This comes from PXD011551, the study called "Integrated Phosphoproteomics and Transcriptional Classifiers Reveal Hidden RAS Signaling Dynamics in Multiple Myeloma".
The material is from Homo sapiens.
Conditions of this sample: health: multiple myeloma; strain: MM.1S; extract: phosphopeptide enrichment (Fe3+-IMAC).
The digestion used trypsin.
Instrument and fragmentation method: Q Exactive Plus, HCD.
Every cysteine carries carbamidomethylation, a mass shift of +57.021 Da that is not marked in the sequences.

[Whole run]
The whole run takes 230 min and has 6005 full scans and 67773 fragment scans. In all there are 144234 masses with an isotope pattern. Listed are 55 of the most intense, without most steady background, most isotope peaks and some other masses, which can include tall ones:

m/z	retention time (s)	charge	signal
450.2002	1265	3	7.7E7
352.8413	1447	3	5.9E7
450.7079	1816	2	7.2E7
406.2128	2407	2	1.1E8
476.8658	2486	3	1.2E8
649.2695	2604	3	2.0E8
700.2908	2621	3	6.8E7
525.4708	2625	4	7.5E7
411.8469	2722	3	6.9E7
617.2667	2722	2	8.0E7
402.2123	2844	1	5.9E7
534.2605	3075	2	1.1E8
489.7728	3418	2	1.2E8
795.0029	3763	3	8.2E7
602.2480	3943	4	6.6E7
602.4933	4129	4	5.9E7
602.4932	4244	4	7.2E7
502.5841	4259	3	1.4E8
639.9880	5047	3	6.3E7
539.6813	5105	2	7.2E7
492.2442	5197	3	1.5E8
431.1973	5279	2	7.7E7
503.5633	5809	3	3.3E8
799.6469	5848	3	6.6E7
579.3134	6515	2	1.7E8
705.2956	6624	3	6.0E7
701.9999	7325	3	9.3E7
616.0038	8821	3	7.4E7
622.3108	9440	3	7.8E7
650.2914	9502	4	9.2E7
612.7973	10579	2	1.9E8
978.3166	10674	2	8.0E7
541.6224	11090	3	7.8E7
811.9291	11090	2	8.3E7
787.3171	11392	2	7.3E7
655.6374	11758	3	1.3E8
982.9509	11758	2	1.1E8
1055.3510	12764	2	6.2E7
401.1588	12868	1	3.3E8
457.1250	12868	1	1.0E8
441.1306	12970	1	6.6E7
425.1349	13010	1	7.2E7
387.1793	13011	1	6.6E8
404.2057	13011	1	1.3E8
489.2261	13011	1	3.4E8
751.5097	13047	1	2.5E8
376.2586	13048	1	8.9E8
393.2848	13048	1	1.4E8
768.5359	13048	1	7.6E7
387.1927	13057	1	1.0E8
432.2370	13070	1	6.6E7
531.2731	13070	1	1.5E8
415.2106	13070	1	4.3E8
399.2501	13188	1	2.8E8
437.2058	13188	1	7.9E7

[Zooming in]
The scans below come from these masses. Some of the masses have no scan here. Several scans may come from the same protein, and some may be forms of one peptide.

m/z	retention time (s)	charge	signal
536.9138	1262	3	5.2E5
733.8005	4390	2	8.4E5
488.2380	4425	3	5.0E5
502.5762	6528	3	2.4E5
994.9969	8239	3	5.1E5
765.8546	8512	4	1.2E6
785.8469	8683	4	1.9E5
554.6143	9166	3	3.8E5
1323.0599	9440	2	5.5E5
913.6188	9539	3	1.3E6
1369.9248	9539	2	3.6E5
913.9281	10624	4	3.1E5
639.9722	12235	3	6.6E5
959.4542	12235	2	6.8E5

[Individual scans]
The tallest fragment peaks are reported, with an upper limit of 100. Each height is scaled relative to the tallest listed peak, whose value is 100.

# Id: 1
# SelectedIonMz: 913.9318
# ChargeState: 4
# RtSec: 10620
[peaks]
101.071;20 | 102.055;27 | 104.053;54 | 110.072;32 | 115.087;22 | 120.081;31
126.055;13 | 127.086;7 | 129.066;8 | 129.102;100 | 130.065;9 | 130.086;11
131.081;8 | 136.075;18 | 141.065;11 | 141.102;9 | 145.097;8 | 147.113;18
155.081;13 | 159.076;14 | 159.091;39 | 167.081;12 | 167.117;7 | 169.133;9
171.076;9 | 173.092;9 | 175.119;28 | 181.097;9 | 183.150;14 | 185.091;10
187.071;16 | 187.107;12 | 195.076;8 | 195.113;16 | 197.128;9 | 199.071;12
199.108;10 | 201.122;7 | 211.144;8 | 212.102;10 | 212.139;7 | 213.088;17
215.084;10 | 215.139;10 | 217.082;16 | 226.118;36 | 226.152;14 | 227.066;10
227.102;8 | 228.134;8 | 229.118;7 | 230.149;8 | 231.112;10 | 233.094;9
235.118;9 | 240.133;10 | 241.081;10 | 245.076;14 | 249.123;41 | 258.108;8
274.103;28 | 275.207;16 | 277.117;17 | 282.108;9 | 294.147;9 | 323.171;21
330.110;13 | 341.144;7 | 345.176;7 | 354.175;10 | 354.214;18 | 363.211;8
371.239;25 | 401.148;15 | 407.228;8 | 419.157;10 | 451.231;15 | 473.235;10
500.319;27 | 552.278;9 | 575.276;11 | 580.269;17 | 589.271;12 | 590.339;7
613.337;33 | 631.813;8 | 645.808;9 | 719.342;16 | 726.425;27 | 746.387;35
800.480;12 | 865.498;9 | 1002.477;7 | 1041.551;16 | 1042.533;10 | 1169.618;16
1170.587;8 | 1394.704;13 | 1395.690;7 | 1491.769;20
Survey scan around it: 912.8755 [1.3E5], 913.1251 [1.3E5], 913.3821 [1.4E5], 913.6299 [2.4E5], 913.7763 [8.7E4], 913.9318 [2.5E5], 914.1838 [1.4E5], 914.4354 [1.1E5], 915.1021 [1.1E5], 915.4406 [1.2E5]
Ion assignments:
ion	m/z
y1	175.119
y3	371.239
y5	613.337
y6	726.425
y8	1041.551
y11	1394.704
y12	1491.769
y12²⁺	746.387
b2	187.071
b4	419.157
y3-NH3	354.214
b4-H2O	401.148
a2	159.076
int PPQ	323.171
int PQQ	354.175
int PHK	363.211
int PPQQ	451.231
int PPQQE	580.269
int PHKIN	590.339
Imm-Q	101.071
Imm-E	102.055
Imm-M	104.053
Imm-H	110.072
Imm-Y	136.075
Imm-W	159.091
Possible identities:
* ADMTASGS[+79.9663]PDYGQPHKINPLPPQQEWINQPVR isolated at M+1 - 55%
* ADMTASGSPDY[+79.9663]GQPHKINPLPPQQEWINQPVR isolated at M+1 - 20%
* ADMTAS[+79.9663]GSPDYGQPHKINPLPPQQEWINQPVR isolated at M+1 - 10%
* something unlisted - 15%
Protein: Friend leukemia integration 1 transcription factor (FLI1, Q01543)

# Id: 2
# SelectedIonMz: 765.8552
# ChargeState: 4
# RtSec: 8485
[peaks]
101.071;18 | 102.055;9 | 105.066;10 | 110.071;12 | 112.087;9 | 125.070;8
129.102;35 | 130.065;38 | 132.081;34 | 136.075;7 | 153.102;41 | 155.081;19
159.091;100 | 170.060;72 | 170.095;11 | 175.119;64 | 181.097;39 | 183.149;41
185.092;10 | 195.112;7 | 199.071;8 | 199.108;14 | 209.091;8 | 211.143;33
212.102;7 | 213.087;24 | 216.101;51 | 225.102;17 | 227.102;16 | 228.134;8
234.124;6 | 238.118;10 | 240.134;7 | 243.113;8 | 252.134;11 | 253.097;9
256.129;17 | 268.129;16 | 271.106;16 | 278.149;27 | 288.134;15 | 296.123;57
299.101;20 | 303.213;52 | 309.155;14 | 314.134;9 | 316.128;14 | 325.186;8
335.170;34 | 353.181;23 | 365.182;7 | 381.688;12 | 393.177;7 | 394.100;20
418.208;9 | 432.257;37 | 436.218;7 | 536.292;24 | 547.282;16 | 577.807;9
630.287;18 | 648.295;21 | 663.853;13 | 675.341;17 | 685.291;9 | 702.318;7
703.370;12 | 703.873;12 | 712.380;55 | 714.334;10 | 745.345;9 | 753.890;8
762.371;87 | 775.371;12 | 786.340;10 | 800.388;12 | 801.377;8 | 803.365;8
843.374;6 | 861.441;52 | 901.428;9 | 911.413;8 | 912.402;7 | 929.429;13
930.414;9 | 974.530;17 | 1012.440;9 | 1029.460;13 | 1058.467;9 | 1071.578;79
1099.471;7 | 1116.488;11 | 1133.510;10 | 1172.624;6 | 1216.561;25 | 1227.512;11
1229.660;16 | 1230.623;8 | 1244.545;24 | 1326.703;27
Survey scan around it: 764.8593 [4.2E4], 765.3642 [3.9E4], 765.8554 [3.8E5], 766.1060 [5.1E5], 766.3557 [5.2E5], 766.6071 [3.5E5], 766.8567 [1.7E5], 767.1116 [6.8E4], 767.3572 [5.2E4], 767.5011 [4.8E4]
Ion assignments:
ion	m/z
y1	175.119
y2	303.213
y3	432.257
y4	547.282
y5	675.341
y6	762.371
y6²⁺	381.688
y7	861.441
y8	974.530
y9	1071.578
y9²⁺	536.292
y10	1172.624
y12	1326.703
y12²⁺	663.853
y13²⁺	712.380
b2	316.128
b5	702.318
b6	803.365
b8	1029.460
b9	1116.488
b10	1244.545
y6-NH3	745.345
y10-H2O²⁺	577.807
y13-H2O²⁺	703.370
y13-NH3²⁺	703.873
b5-NH3	685.291
b6-NH3	786.340
b8-NH3	1012.440
b9-NH3	1099.471
a2	288.134
a6	775.371
a10	1216.561
int PG	155.081
int TP-H2O	181.097
int PL-CO	183.149
int PD-CO	185.092
int PP	195.112
int TP	199.108
int PE-H2O	209.091
int PL	211.143
int PD	213.087
int PE	227.102
int PGT-H2O	238.118
int PPG	252.134
int PGT	256.129
int PES-H2O	296.123
int PES	314.134
int PPGT	353.181
int PDT[+79.9663]	394.100
Imm-Q	101.071
Imm-E	102.055
Imm-R-NH3	112.087
Imm-W	159.091
Possible identities:
* WEETRTPESQPDT[+79.9663]PPGTPLVSQDEKR - 98%
Protein: Bifunctional polynucleotide phosphatase/kinase (PNKP, Q96T60)

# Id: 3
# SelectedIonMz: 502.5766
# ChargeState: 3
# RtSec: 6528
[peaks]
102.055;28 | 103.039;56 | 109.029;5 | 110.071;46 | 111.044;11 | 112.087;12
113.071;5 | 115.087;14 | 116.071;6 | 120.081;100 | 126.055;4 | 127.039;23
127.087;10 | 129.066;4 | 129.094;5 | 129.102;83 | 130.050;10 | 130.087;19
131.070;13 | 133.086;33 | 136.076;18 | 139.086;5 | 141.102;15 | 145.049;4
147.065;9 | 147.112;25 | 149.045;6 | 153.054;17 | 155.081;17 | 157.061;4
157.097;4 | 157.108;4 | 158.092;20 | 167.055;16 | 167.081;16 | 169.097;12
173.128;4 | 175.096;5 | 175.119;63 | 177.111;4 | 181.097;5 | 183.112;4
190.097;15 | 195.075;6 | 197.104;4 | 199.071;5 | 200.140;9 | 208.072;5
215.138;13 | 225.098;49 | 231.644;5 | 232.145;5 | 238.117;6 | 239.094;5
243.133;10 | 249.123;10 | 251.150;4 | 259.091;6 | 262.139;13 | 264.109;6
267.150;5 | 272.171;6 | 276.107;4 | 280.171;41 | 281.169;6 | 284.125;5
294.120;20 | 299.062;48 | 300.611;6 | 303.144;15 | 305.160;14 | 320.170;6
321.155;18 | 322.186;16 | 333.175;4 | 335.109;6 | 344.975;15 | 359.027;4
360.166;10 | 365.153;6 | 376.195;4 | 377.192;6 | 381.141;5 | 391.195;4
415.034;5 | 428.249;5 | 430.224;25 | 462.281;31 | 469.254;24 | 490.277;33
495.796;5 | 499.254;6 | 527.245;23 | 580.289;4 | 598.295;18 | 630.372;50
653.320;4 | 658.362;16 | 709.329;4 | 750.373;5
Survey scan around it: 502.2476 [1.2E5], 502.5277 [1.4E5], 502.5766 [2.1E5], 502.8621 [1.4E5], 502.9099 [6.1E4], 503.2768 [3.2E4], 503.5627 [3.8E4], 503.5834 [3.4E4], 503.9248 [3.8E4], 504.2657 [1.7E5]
Ion assignments:
ion	m/z
y1	147.112
y2	262.139
y3	333.175
y4	430.224
b2	320.170
b3	377.192
b4	490.277
b6	658.362
y1-H2O	129.102
y1-NH3	130.087
y5-H3PO4	499.254
y7-H3PO4	653.320
y8-H3PO4	750.373
b2-NH3	303.144
b3-NH3	360.166
a4	462.281
a6	630.372
Imm-R-NH3	112.087
Imm-Y	136.076
Possible identities:
* YRGLPAPGPS[+79.9663]PADK - 90%
Protein: Actin nucleation-promoting factor WAS (WAS, P42768)

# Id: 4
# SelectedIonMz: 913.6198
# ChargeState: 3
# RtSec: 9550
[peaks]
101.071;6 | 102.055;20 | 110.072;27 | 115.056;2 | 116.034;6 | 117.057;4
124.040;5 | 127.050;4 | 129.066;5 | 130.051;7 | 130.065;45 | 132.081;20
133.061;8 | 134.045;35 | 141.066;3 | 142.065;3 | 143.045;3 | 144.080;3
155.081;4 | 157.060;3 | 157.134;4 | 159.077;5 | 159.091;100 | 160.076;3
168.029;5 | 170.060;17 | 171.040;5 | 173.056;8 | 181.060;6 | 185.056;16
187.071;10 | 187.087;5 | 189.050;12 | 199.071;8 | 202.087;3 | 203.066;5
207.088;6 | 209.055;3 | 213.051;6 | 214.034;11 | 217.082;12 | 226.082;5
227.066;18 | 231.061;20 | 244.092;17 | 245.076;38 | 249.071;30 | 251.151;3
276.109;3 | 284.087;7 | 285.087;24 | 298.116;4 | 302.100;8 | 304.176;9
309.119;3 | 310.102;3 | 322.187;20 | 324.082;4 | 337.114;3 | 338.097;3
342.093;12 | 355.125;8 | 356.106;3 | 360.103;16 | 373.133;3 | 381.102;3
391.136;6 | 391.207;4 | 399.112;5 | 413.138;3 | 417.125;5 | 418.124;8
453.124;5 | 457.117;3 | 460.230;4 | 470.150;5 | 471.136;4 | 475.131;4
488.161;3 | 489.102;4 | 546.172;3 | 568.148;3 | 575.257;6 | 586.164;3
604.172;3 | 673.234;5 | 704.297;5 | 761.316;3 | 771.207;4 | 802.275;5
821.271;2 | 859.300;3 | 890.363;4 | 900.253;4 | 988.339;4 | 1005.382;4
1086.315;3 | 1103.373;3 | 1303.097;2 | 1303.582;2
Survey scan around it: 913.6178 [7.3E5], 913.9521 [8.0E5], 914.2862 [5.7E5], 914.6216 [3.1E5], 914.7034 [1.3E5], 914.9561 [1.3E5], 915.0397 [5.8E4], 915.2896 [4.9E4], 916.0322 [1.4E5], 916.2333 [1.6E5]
Ion assignments:
ion	m/z
y1	134.045
y2	249.071
b3	322.187
b6	771.207
b7	900.253
b9	1086.315
y1-H2O	116.034
y2-H2O	231.061
b3-H2O	304.176
b4-H3PO4	391.207
b6-H3PO4	673.234
b7-H3PO4	802.275
b8-H3PO4	859.300
b9-H3PO4	988.339
b10-H3PO4	1103.373
a2	157.134
int AGD	244.092
int DEG-H2O	284.087
int DEG	302.100
int DED-H2O	342.093
int EDQ-H2O	355.125
int DED	360.103
int EDQ	373.133
int GDED	417.125
int DEDD	475.131
Imm-Q	101.071
Imm-E	102.055
Imm-H	110.072
Imm-W	159.091
Possible identities:
* AIHS[+79.9663]S[+79.9663]DEGEDQAGDEDEDDEWDD - 90%
Protein: Actin nucleation-promoting factor WAS (WAS, P42768)

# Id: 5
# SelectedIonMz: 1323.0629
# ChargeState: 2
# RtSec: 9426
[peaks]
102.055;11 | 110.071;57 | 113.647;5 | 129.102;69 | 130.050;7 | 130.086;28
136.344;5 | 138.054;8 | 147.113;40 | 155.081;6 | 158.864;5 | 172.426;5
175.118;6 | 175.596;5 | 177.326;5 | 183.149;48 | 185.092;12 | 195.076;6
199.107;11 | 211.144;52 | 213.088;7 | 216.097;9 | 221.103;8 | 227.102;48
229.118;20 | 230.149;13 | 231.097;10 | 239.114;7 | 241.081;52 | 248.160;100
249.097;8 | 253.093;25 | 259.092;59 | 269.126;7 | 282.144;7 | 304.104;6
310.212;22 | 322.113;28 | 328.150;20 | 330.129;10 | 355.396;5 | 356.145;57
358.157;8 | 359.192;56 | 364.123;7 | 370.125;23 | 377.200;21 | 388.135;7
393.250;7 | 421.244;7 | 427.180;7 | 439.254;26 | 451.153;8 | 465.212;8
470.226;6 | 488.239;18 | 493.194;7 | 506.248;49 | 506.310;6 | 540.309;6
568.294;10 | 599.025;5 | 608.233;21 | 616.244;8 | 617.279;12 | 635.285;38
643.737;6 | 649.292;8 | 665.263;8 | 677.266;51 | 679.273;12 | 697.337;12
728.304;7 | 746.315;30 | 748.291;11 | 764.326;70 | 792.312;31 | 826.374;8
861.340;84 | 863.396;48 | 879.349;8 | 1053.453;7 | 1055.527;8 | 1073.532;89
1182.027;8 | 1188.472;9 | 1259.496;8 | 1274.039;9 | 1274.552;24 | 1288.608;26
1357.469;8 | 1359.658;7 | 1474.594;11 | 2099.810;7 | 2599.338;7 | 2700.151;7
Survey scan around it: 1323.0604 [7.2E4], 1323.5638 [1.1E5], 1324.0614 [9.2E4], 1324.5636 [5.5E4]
Ion assignments:
ion	m/z
y1	147.113
y2	248.160
y3	377.200
y4	506.248
y5	635.285
y6	764.326
y7	863.396
y9	1073.532
y11	1288.608
y12	1359.658
y18²⁺	1053.453
b2	185.092
b3	282.144
b7	792.312
b8	879.349
b11²⁺	643.737
b12	1357.469
y1-H2O	129.102
y1-NH3	130.086
y2-H2O	230.149
y3-H2O	359.192
y4-H2O	488.239
y5-H2O	617.279
y6-H2O	746.315
y9-H2O	1055.527
y21-H3PO4²⁺	1182.027
b8-H2O	861.340
b11-H3PO4	1188.472
b12-H3PO4	1259.496
b14-H3PO4	1474.594
int PI-CO	183.149
int PE-CO	199.107
int PI	211.144
int ET-H2O	213.088
int SQ	216.097
int PE	227.102
int VE	229.118
int ET	231.097
int EE-H2O	241.081
int HD	253.093
int EE	259.092
int PIV	310.212
int PEE	356.145
int VEE	358.157
int EEE-H2O	370.125
int EEE	388.135
int APEE	427.180
int PIVE	439.254
int PIVEE	568.294
int PEEHD	608.233
int PIVEEE	697.337
Imm-E	102.055
Imm-H	110.071
Possible identities:
* [+42.0106]-AAPEEHDSPT[+79.9663]EASQPIVEEEETK - 55%
* [+42.0106]-AAPEEHDS[+79.9663]PTEASQPIVEEEETK - 40%
Protein: Probable ATP-dependent RNA helicase DDX47 (DDX47, Q9H0S4)

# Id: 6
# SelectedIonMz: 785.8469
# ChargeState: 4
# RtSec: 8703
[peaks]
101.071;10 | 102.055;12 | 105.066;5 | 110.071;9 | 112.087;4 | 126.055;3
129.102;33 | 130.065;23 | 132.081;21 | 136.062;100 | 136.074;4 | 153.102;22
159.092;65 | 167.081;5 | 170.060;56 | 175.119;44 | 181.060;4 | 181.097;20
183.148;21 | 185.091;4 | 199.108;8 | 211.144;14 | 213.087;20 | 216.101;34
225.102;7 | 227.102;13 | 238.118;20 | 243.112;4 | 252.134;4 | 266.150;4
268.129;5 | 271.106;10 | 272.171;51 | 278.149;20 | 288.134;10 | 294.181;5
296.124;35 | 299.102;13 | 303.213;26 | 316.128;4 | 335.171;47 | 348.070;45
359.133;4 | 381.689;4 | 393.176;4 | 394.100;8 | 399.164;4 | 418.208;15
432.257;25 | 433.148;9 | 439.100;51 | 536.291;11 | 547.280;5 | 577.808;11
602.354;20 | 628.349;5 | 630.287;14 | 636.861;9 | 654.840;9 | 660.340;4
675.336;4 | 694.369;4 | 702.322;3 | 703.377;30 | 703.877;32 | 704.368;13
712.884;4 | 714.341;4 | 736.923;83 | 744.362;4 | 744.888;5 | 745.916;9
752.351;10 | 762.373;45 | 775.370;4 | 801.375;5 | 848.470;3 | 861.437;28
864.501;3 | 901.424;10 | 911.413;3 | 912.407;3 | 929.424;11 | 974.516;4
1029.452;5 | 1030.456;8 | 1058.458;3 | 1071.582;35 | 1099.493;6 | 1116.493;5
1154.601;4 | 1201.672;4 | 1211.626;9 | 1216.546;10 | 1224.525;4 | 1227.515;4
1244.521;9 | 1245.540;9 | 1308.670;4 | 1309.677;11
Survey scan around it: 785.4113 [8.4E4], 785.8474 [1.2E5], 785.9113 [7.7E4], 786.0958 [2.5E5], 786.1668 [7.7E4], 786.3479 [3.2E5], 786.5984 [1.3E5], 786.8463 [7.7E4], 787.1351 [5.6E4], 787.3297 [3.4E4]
Against scan 2, this peptide measures about 79.97 Da heavier. The peaks in common include scan 2's y4, y5, y6, y6²⁺, y7, y8, y9 and y9²⁺. Shifted by that mass, divided by the ion's charge: that scan's y13²⁺ to 752.351.
Ion assignments:
ion	m/z
y1	175.119
y2	303.213
y3	432.257
y4	547.280
y5	675.336
y6	762.373
y6²⁺	381.689
y7	861.437
y8	974.516
y9	1071.582
y9²⁺	536.291
y10³⁺	418.208
y13²⁺	752.351
b2	316.128
b5	702.322
b8	1029.452
b9	1116.493
y6-H2O	744.362
y10-H3PO4	1154.601
y10-H3PO4²⁺	577.808
y11-H3PO4	1211.626
y12-H3PO4	1308.670
y12-H3PO4²⁺	654.840
y13-H3PO4²⁺	703.377
b6-H2O²⁺	393.176
b10-NH3	1227.515
b21-H2O²⁺	1224.525
a2	288.134
int PPG	252.134
int PDT[+79.9663]	394.100
int T[+79.9663]PPG	433.148
Imm-Q	101.071
Imm-E	102.055
Imm-R-NH3	112.087
Imm-W	159.092
y13-H3PO4²⁺ 13C	703.877
Possible identities:
* WEETRTPESQPDT[+79.9663]PPGT[+79.9663]PLVSQDEKR - 95%
Protein: Bifunctional polynucleotide phosphatase/kinase (PNKP, Q96T60)

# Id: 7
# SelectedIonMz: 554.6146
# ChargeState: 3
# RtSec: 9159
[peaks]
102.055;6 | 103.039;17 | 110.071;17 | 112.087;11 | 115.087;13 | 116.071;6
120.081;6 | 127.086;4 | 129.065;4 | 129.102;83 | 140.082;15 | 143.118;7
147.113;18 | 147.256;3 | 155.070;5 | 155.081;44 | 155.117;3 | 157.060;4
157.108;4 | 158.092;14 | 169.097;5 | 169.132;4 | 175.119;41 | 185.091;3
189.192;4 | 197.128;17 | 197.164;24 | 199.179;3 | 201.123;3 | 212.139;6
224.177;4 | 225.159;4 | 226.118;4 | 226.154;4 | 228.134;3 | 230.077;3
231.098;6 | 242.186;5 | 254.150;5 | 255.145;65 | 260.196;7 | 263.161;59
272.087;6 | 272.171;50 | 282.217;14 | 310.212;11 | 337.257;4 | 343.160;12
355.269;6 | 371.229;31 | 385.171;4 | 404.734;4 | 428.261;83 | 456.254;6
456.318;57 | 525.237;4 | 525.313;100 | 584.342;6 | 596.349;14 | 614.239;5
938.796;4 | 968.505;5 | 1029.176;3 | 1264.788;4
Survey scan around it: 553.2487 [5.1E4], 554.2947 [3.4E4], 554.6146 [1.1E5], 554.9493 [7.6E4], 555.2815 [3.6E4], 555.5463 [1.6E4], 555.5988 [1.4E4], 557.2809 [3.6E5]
Ion assignments:
ion	m/z
y1	175.119
y2	272.171
y4	428.261
y5	525.313
y5²⁺	263.161
y6	596.349
b2	242.186
b3	355.269
b5	584.342
y1-H2O	157.108
y1-NH3	158.092
y2-NH3	255.145
b2-H2O	224.177
b2-NH3	225.159
b3-H2O	337.257
b3-H2O²⁺	169.132
b4-H2O²⁺	226.154
b9-H3PO4	968.505
int PG-CO	127.086
int PG	155.081
int AP	169.097
int VP	197.128
int APG	226.118
int LN	228.134
int ND	230.077
int PGV	254.150
int LND	343.160
Imm-R-NH3	112.087
Possible identities:
* KILNDLS[+79.9663]SDAPGVPR - 60%
* KILNDLSS[+79.9663]DAPGVPR - 35%
Protein: Cyclic AMP-responsive element-binding protein 1 (CREB1, P16220)

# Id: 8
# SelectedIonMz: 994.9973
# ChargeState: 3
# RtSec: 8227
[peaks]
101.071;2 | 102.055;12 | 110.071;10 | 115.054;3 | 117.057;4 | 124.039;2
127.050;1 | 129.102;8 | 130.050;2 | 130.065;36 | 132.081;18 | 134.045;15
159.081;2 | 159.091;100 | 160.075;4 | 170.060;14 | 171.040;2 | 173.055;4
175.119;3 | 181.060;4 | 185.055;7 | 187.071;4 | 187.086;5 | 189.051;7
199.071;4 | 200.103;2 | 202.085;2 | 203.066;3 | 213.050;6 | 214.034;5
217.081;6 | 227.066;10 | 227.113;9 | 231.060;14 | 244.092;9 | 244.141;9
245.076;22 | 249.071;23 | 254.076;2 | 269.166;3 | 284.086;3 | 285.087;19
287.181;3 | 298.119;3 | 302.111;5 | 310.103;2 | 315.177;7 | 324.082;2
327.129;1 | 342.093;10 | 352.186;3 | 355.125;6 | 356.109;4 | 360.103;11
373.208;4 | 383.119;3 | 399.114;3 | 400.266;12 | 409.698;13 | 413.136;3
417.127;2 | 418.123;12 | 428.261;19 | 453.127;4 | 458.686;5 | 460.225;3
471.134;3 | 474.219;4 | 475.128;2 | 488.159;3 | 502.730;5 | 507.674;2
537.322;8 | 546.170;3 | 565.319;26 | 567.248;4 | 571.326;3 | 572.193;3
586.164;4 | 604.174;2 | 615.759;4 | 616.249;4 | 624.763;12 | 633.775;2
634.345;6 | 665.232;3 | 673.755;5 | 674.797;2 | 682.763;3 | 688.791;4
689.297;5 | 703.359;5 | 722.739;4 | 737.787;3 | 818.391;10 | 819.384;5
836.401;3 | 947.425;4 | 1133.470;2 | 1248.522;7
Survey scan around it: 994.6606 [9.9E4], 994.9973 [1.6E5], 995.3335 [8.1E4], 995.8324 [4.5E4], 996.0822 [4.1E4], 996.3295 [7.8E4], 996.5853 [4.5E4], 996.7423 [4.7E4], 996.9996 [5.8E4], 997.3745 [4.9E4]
Ion assignments:
ion	m/z
y1	134.045
y2	249.071
b2	244.141
b3	315.177
b4	428.261
b5	565.319
b8²⁺	507.674
b9²⁺	572.193
b11²⁺	665.232
b12²⁺	722.739
y2-H2O	231.060
b2-NH3	227.113
b6-H3PO4	634.345
b8-H3PO4²⁺	458.686
b12-H3PO4²⁺	673.755
b13-H3PO4²⁺	737.787
a3	287.181
a4	400.266
a5	537.322
int AGD	244.092
int DED-H2O	342.093
int DED	360.103
int GDED	417.127
int DEDD	475.128
Imm-Q	101.071
Imm-E	102.055
Imm-H	110.071
Imm-W	159.091
Possible identities:
* SRAIHS[+79.9663]S[+79.9663]DEGEDQAGDEDEDDEWDD isolated at M+1 - 99%
Protein: Actin nucleation-promoting factor WAS (WAS, P42768)

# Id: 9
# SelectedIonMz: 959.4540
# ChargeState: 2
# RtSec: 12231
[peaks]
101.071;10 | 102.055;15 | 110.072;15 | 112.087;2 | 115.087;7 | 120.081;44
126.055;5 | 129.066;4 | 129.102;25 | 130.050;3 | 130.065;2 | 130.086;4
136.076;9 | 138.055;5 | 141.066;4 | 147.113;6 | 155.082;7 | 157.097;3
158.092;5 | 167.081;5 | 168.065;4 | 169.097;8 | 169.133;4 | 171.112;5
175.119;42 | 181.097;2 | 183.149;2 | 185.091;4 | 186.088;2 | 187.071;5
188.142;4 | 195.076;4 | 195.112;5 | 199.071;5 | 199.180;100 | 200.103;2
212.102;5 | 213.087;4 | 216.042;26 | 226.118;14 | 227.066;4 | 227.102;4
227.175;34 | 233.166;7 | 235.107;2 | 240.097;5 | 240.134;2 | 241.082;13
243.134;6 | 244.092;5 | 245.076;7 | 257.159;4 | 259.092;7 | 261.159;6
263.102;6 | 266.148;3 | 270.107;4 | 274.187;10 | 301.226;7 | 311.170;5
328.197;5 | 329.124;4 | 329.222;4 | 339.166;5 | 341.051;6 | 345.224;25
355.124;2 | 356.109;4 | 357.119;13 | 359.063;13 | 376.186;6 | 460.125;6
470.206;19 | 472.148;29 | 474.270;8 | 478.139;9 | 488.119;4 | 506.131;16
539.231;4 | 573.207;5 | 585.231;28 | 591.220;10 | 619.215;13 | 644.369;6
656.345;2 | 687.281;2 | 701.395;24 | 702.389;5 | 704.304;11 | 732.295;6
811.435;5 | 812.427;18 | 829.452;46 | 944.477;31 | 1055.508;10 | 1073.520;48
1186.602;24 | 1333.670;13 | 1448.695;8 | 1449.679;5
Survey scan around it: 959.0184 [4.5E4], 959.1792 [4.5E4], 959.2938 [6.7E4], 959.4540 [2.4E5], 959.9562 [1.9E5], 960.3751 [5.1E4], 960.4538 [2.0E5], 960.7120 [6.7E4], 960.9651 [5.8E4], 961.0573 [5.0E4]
Ion assignments:
ion	m/z
y1	175.119
y2	274.187
y3	345.224
y4	474.270
y6	644.369
y7	701.395
y8	829.452
y9	944.477
y10	1073.520
y11	1186.602
y12	1333.670
y13	1448.695
b2	227.175
b3	470.206
b4	585.231
b5	732.295
y1-NH3	158.092
y2-NH3	257.159
y3-NH3	328.197
y8-H2O	811.435
y8-NH3	812.427
y10-H2O	1055.508
a2	199.180
a5	704.304
int GL	171.112
int QG	186.088
int ED-H2O	227.066
int FI-CO	233.166
int DF-CO	235.107
int IE	243.134
int DQ	244.092
int ED	245.076
int FI	261.159
int DF	263.102
int IY[+79.9663]-CO	329.124
int IY[+79.9663]	357.119
int Y[+79.9663]D	359.063
int DFI	376.186
int IY[+79.9663]D	472.148
int Y[+79.9663]DF	506.131
int IY[+79.9663]DF	619.215
Imm-Q	101.071
Imm-E	102.055
Imm-R-NH3	112.087
Imm-F	120.081
Imm-Y	136.076
Imm-Y(ph)	216.042
Possible identities:
* LIY[+79.9663]DFIEDQGGLEAVR - 99%
Protein: Actin nucleation-promoting factor WAS (WAS, P42768)

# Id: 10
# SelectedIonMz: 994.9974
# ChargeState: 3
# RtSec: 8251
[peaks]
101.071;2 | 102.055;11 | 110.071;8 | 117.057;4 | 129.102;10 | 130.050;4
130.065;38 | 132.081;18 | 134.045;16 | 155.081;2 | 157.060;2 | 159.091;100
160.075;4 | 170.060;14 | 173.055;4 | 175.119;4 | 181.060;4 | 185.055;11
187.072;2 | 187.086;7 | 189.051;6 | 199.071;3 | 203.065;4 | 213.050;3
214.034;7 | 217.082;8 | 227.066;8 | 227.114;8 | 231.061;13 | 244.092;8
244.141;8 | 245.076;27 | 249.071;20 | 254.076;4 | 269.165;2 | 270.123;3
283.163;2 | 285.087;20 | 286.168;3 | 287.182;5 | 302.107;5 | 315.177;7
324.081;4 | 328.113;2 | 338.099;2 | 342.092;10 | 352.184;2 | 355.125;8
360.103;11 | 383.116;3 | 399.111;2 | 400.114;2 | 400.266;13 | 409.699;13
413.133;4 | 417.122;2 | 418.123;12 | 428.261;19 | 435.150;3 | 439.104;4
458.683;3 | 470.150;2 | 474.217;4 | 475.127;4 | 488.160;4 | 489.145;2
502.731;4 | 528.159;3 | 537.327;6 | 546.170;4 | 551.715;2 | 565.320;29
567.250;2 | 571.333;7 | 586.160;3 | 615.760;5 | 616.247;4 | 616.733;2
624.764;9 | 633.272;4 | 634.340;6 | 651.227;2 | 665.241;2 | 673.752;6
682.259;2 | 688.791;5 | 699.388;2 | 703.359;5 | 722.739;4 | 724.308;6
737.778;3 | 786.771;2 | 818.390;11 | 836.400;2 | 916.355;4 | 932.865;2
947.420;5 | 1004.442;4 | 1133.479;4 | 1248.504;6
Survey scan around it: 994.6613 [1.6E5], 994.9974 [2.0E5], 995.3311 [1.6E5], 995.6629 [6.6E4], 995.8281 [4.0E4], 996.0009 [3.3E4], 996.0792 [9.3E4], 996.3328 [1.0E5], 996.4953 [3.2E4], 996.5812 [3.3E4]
Ion assignments:
ion	m/z
y1	134.045
y2	249.071
y3	435.150
b2	244.141
b3	315.177
b4	428.261
b5	565.320
b5²⁺	283.163
b12²⁺	722.739
b13²⁺	786.771
y2-H2O	231.061
b2-NH3	227.114
b6-H3PO4	634.340
b8-H3PO4²⁺	458.683
b10-H3PO4²⁺	551.715
b12-H3PO4²⁺	673.752
b13-H3PO4²⁺	737.778
a3	287.182
a4	400.266
a5	537.327
int AGD	244.092
int DED-H2O	342.092
int DED	360.103
int GDED	417.122
int DEDD	475.127
int DEDE	489.145
Imm-Q	101.071
Imm-E	102.055
Imm-H	110.071
Imm-W	159.091
Possible identities:
* SRAIHS[+79.9663]S[+79.9663]DEGEDQAGDEDEDDEWDD isolated at M+1 - 99%
Protein: Actin nucleation-promoting factor WAS (WAS, P42768)

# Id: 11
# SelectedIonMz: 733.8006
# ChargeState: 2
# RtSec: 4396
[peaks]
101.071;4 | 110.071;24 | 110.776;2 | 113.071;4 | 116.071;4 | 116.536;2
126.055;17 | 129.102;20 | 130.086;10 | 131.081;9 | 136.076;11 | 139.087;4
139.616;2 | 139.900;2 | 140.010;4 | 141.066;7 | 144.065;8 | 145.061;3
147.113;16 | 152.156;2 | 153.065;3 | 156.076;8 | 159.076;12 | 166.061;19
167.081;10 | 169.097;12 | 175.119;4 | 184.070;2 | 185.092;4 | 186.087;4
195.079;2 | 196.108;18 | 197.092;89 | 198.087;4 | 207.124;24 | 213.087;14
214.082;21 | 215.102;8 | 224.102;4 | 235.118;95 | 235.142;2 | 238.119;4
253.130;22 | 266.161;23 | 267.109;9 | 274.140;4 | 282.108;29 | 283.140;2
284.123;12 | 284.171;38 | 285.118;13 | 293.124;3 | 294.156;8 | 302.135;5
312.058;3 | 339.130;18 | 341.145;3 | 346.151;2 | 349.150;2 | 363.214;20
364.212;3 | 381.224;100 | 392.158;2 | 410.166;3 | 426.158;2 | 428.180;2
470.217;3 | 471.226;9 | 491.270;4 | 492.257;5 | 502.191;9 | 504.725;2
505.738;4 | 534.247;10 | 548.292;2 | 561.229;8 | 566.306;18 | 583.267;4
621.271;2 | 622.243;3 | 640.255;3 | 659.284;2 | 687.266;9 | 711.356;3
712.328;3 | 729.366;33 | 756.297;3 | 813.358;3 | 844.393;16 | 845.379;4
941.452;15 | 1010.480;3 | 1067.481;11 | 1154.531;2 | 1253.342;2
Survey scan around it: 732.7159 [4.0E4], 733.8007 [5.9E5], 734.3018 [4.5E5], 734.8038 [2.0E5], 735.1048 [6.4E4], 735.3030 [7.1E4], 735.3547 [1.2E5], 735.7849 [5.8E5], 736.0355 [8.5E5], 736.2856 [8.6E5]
Ion assignments:
ion	m/z
y1	147.113
y2	284.171
y3	381.224
y5	566.306
y6	729.366
y7	844.393
y8	941.452
y8²⁺	471.226
b1	144.065
b2	215.102
b3	302.135
y1-H2O	129.102
y1-NH3	130.086
y2-H2O	266.161
y3-H2O	363.214
y4-H2O	491.270
y4-NH3	492.257
y9-H3PO4²⁺	505.738
y10-H3PO4	1067.481
y10-H3PO4²⁺	534.247
b2-H2O	197.092
b3-H2O	284.123
b4-H2O	341.145
b5-H3PO4	428.180
b7-H3PO4	640.255
a1	116.071
a3	274.140
int AS-CO	131.081
int AS-H2O	141.066
int SG	145.061
int AS	159.076
int PD-CO	185.092
int GQ	186.087
int PH-CO	207.124
int PD	213.087
int PH	235.118
int GQP	283.140
int SGS[+79.9663]	312.058
int YGQ	349.150
int PDYGQ	561.229
Imm-Q	101.071
Imm-H	110.071
Imm-Y	136.076
Possible identities:
* [+42.0106]-TASGS[+79.9663]PDYGQPHK - 99%
Protein: Friend leukemia integration 1 transcription factor (FLI1, Q01543)

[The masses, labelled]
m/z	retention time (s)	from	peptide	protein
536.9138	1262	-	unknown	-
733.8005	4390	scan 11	[+42.0106]-TASGS[+79.9663]PDYGQPHK	FLI1
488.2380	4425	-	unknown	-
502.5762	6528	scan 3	YRGLPAPGPS[+79.9663]PADK	WAS
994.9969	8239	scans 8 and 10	SRAIHS[+79.9663]S[+79.9663]DEGEDQAGDEDEDDEWDD isolated at M+1	WAS
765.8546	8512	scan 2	WEETRTPESQPDT[+79.9663]PPGTPLVSQDEKR	PNKP
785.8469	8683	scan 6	WEETRTPESQPDT[+79.9663]PPGT[+79.9663]PLVSQDEKR	PNKP
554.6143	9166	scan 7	KILNDLS[+79.9663]SDAPGVPR (site uncertain)	CREB1
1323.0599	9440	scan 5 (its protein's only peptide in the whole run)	[+42.0106]-AAPEEHDSPT[+79.9663]EASQPIVEEEETK (site uncertain)	DDX47 (rests on one peptide)
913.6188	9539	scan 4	AIHS[+79.9663]S[+79.9663]DEGEDQAGDEDEDDEWDD	WAS
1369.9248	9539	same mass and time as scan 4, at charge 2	AIHS[+79.9663]S[+79.9663]DEGEDQAGDEDEDDEWDD	WAS
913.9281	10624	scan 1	ADMTASGS[+79.9663]PDYGQPHKINPLPPQQEWINQPVR isolated at M+1 (site uncertain)	FLI1
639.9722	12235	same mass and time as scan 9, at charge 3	LIY[+79.9663]DFIEDQGGLEAVR	WAS
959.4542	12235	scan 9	LIY[+79.9663]DFIEDQGGLEAVR	WAS

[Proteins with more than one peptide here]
- Scans 1 and 11: 2 peptides of Friend leukemia integration 1 transcription factor (FLI1, Q01543). These scans cover residues 32-63 of its 452 residues.
- Scans 3, 4, 8, 9 and 10: 4 peptides of Actin nucleation-promoting factor WAS (WAS, P42768). These scans cover residues 212-225, 289-304 and 478-502 of its 502 residues.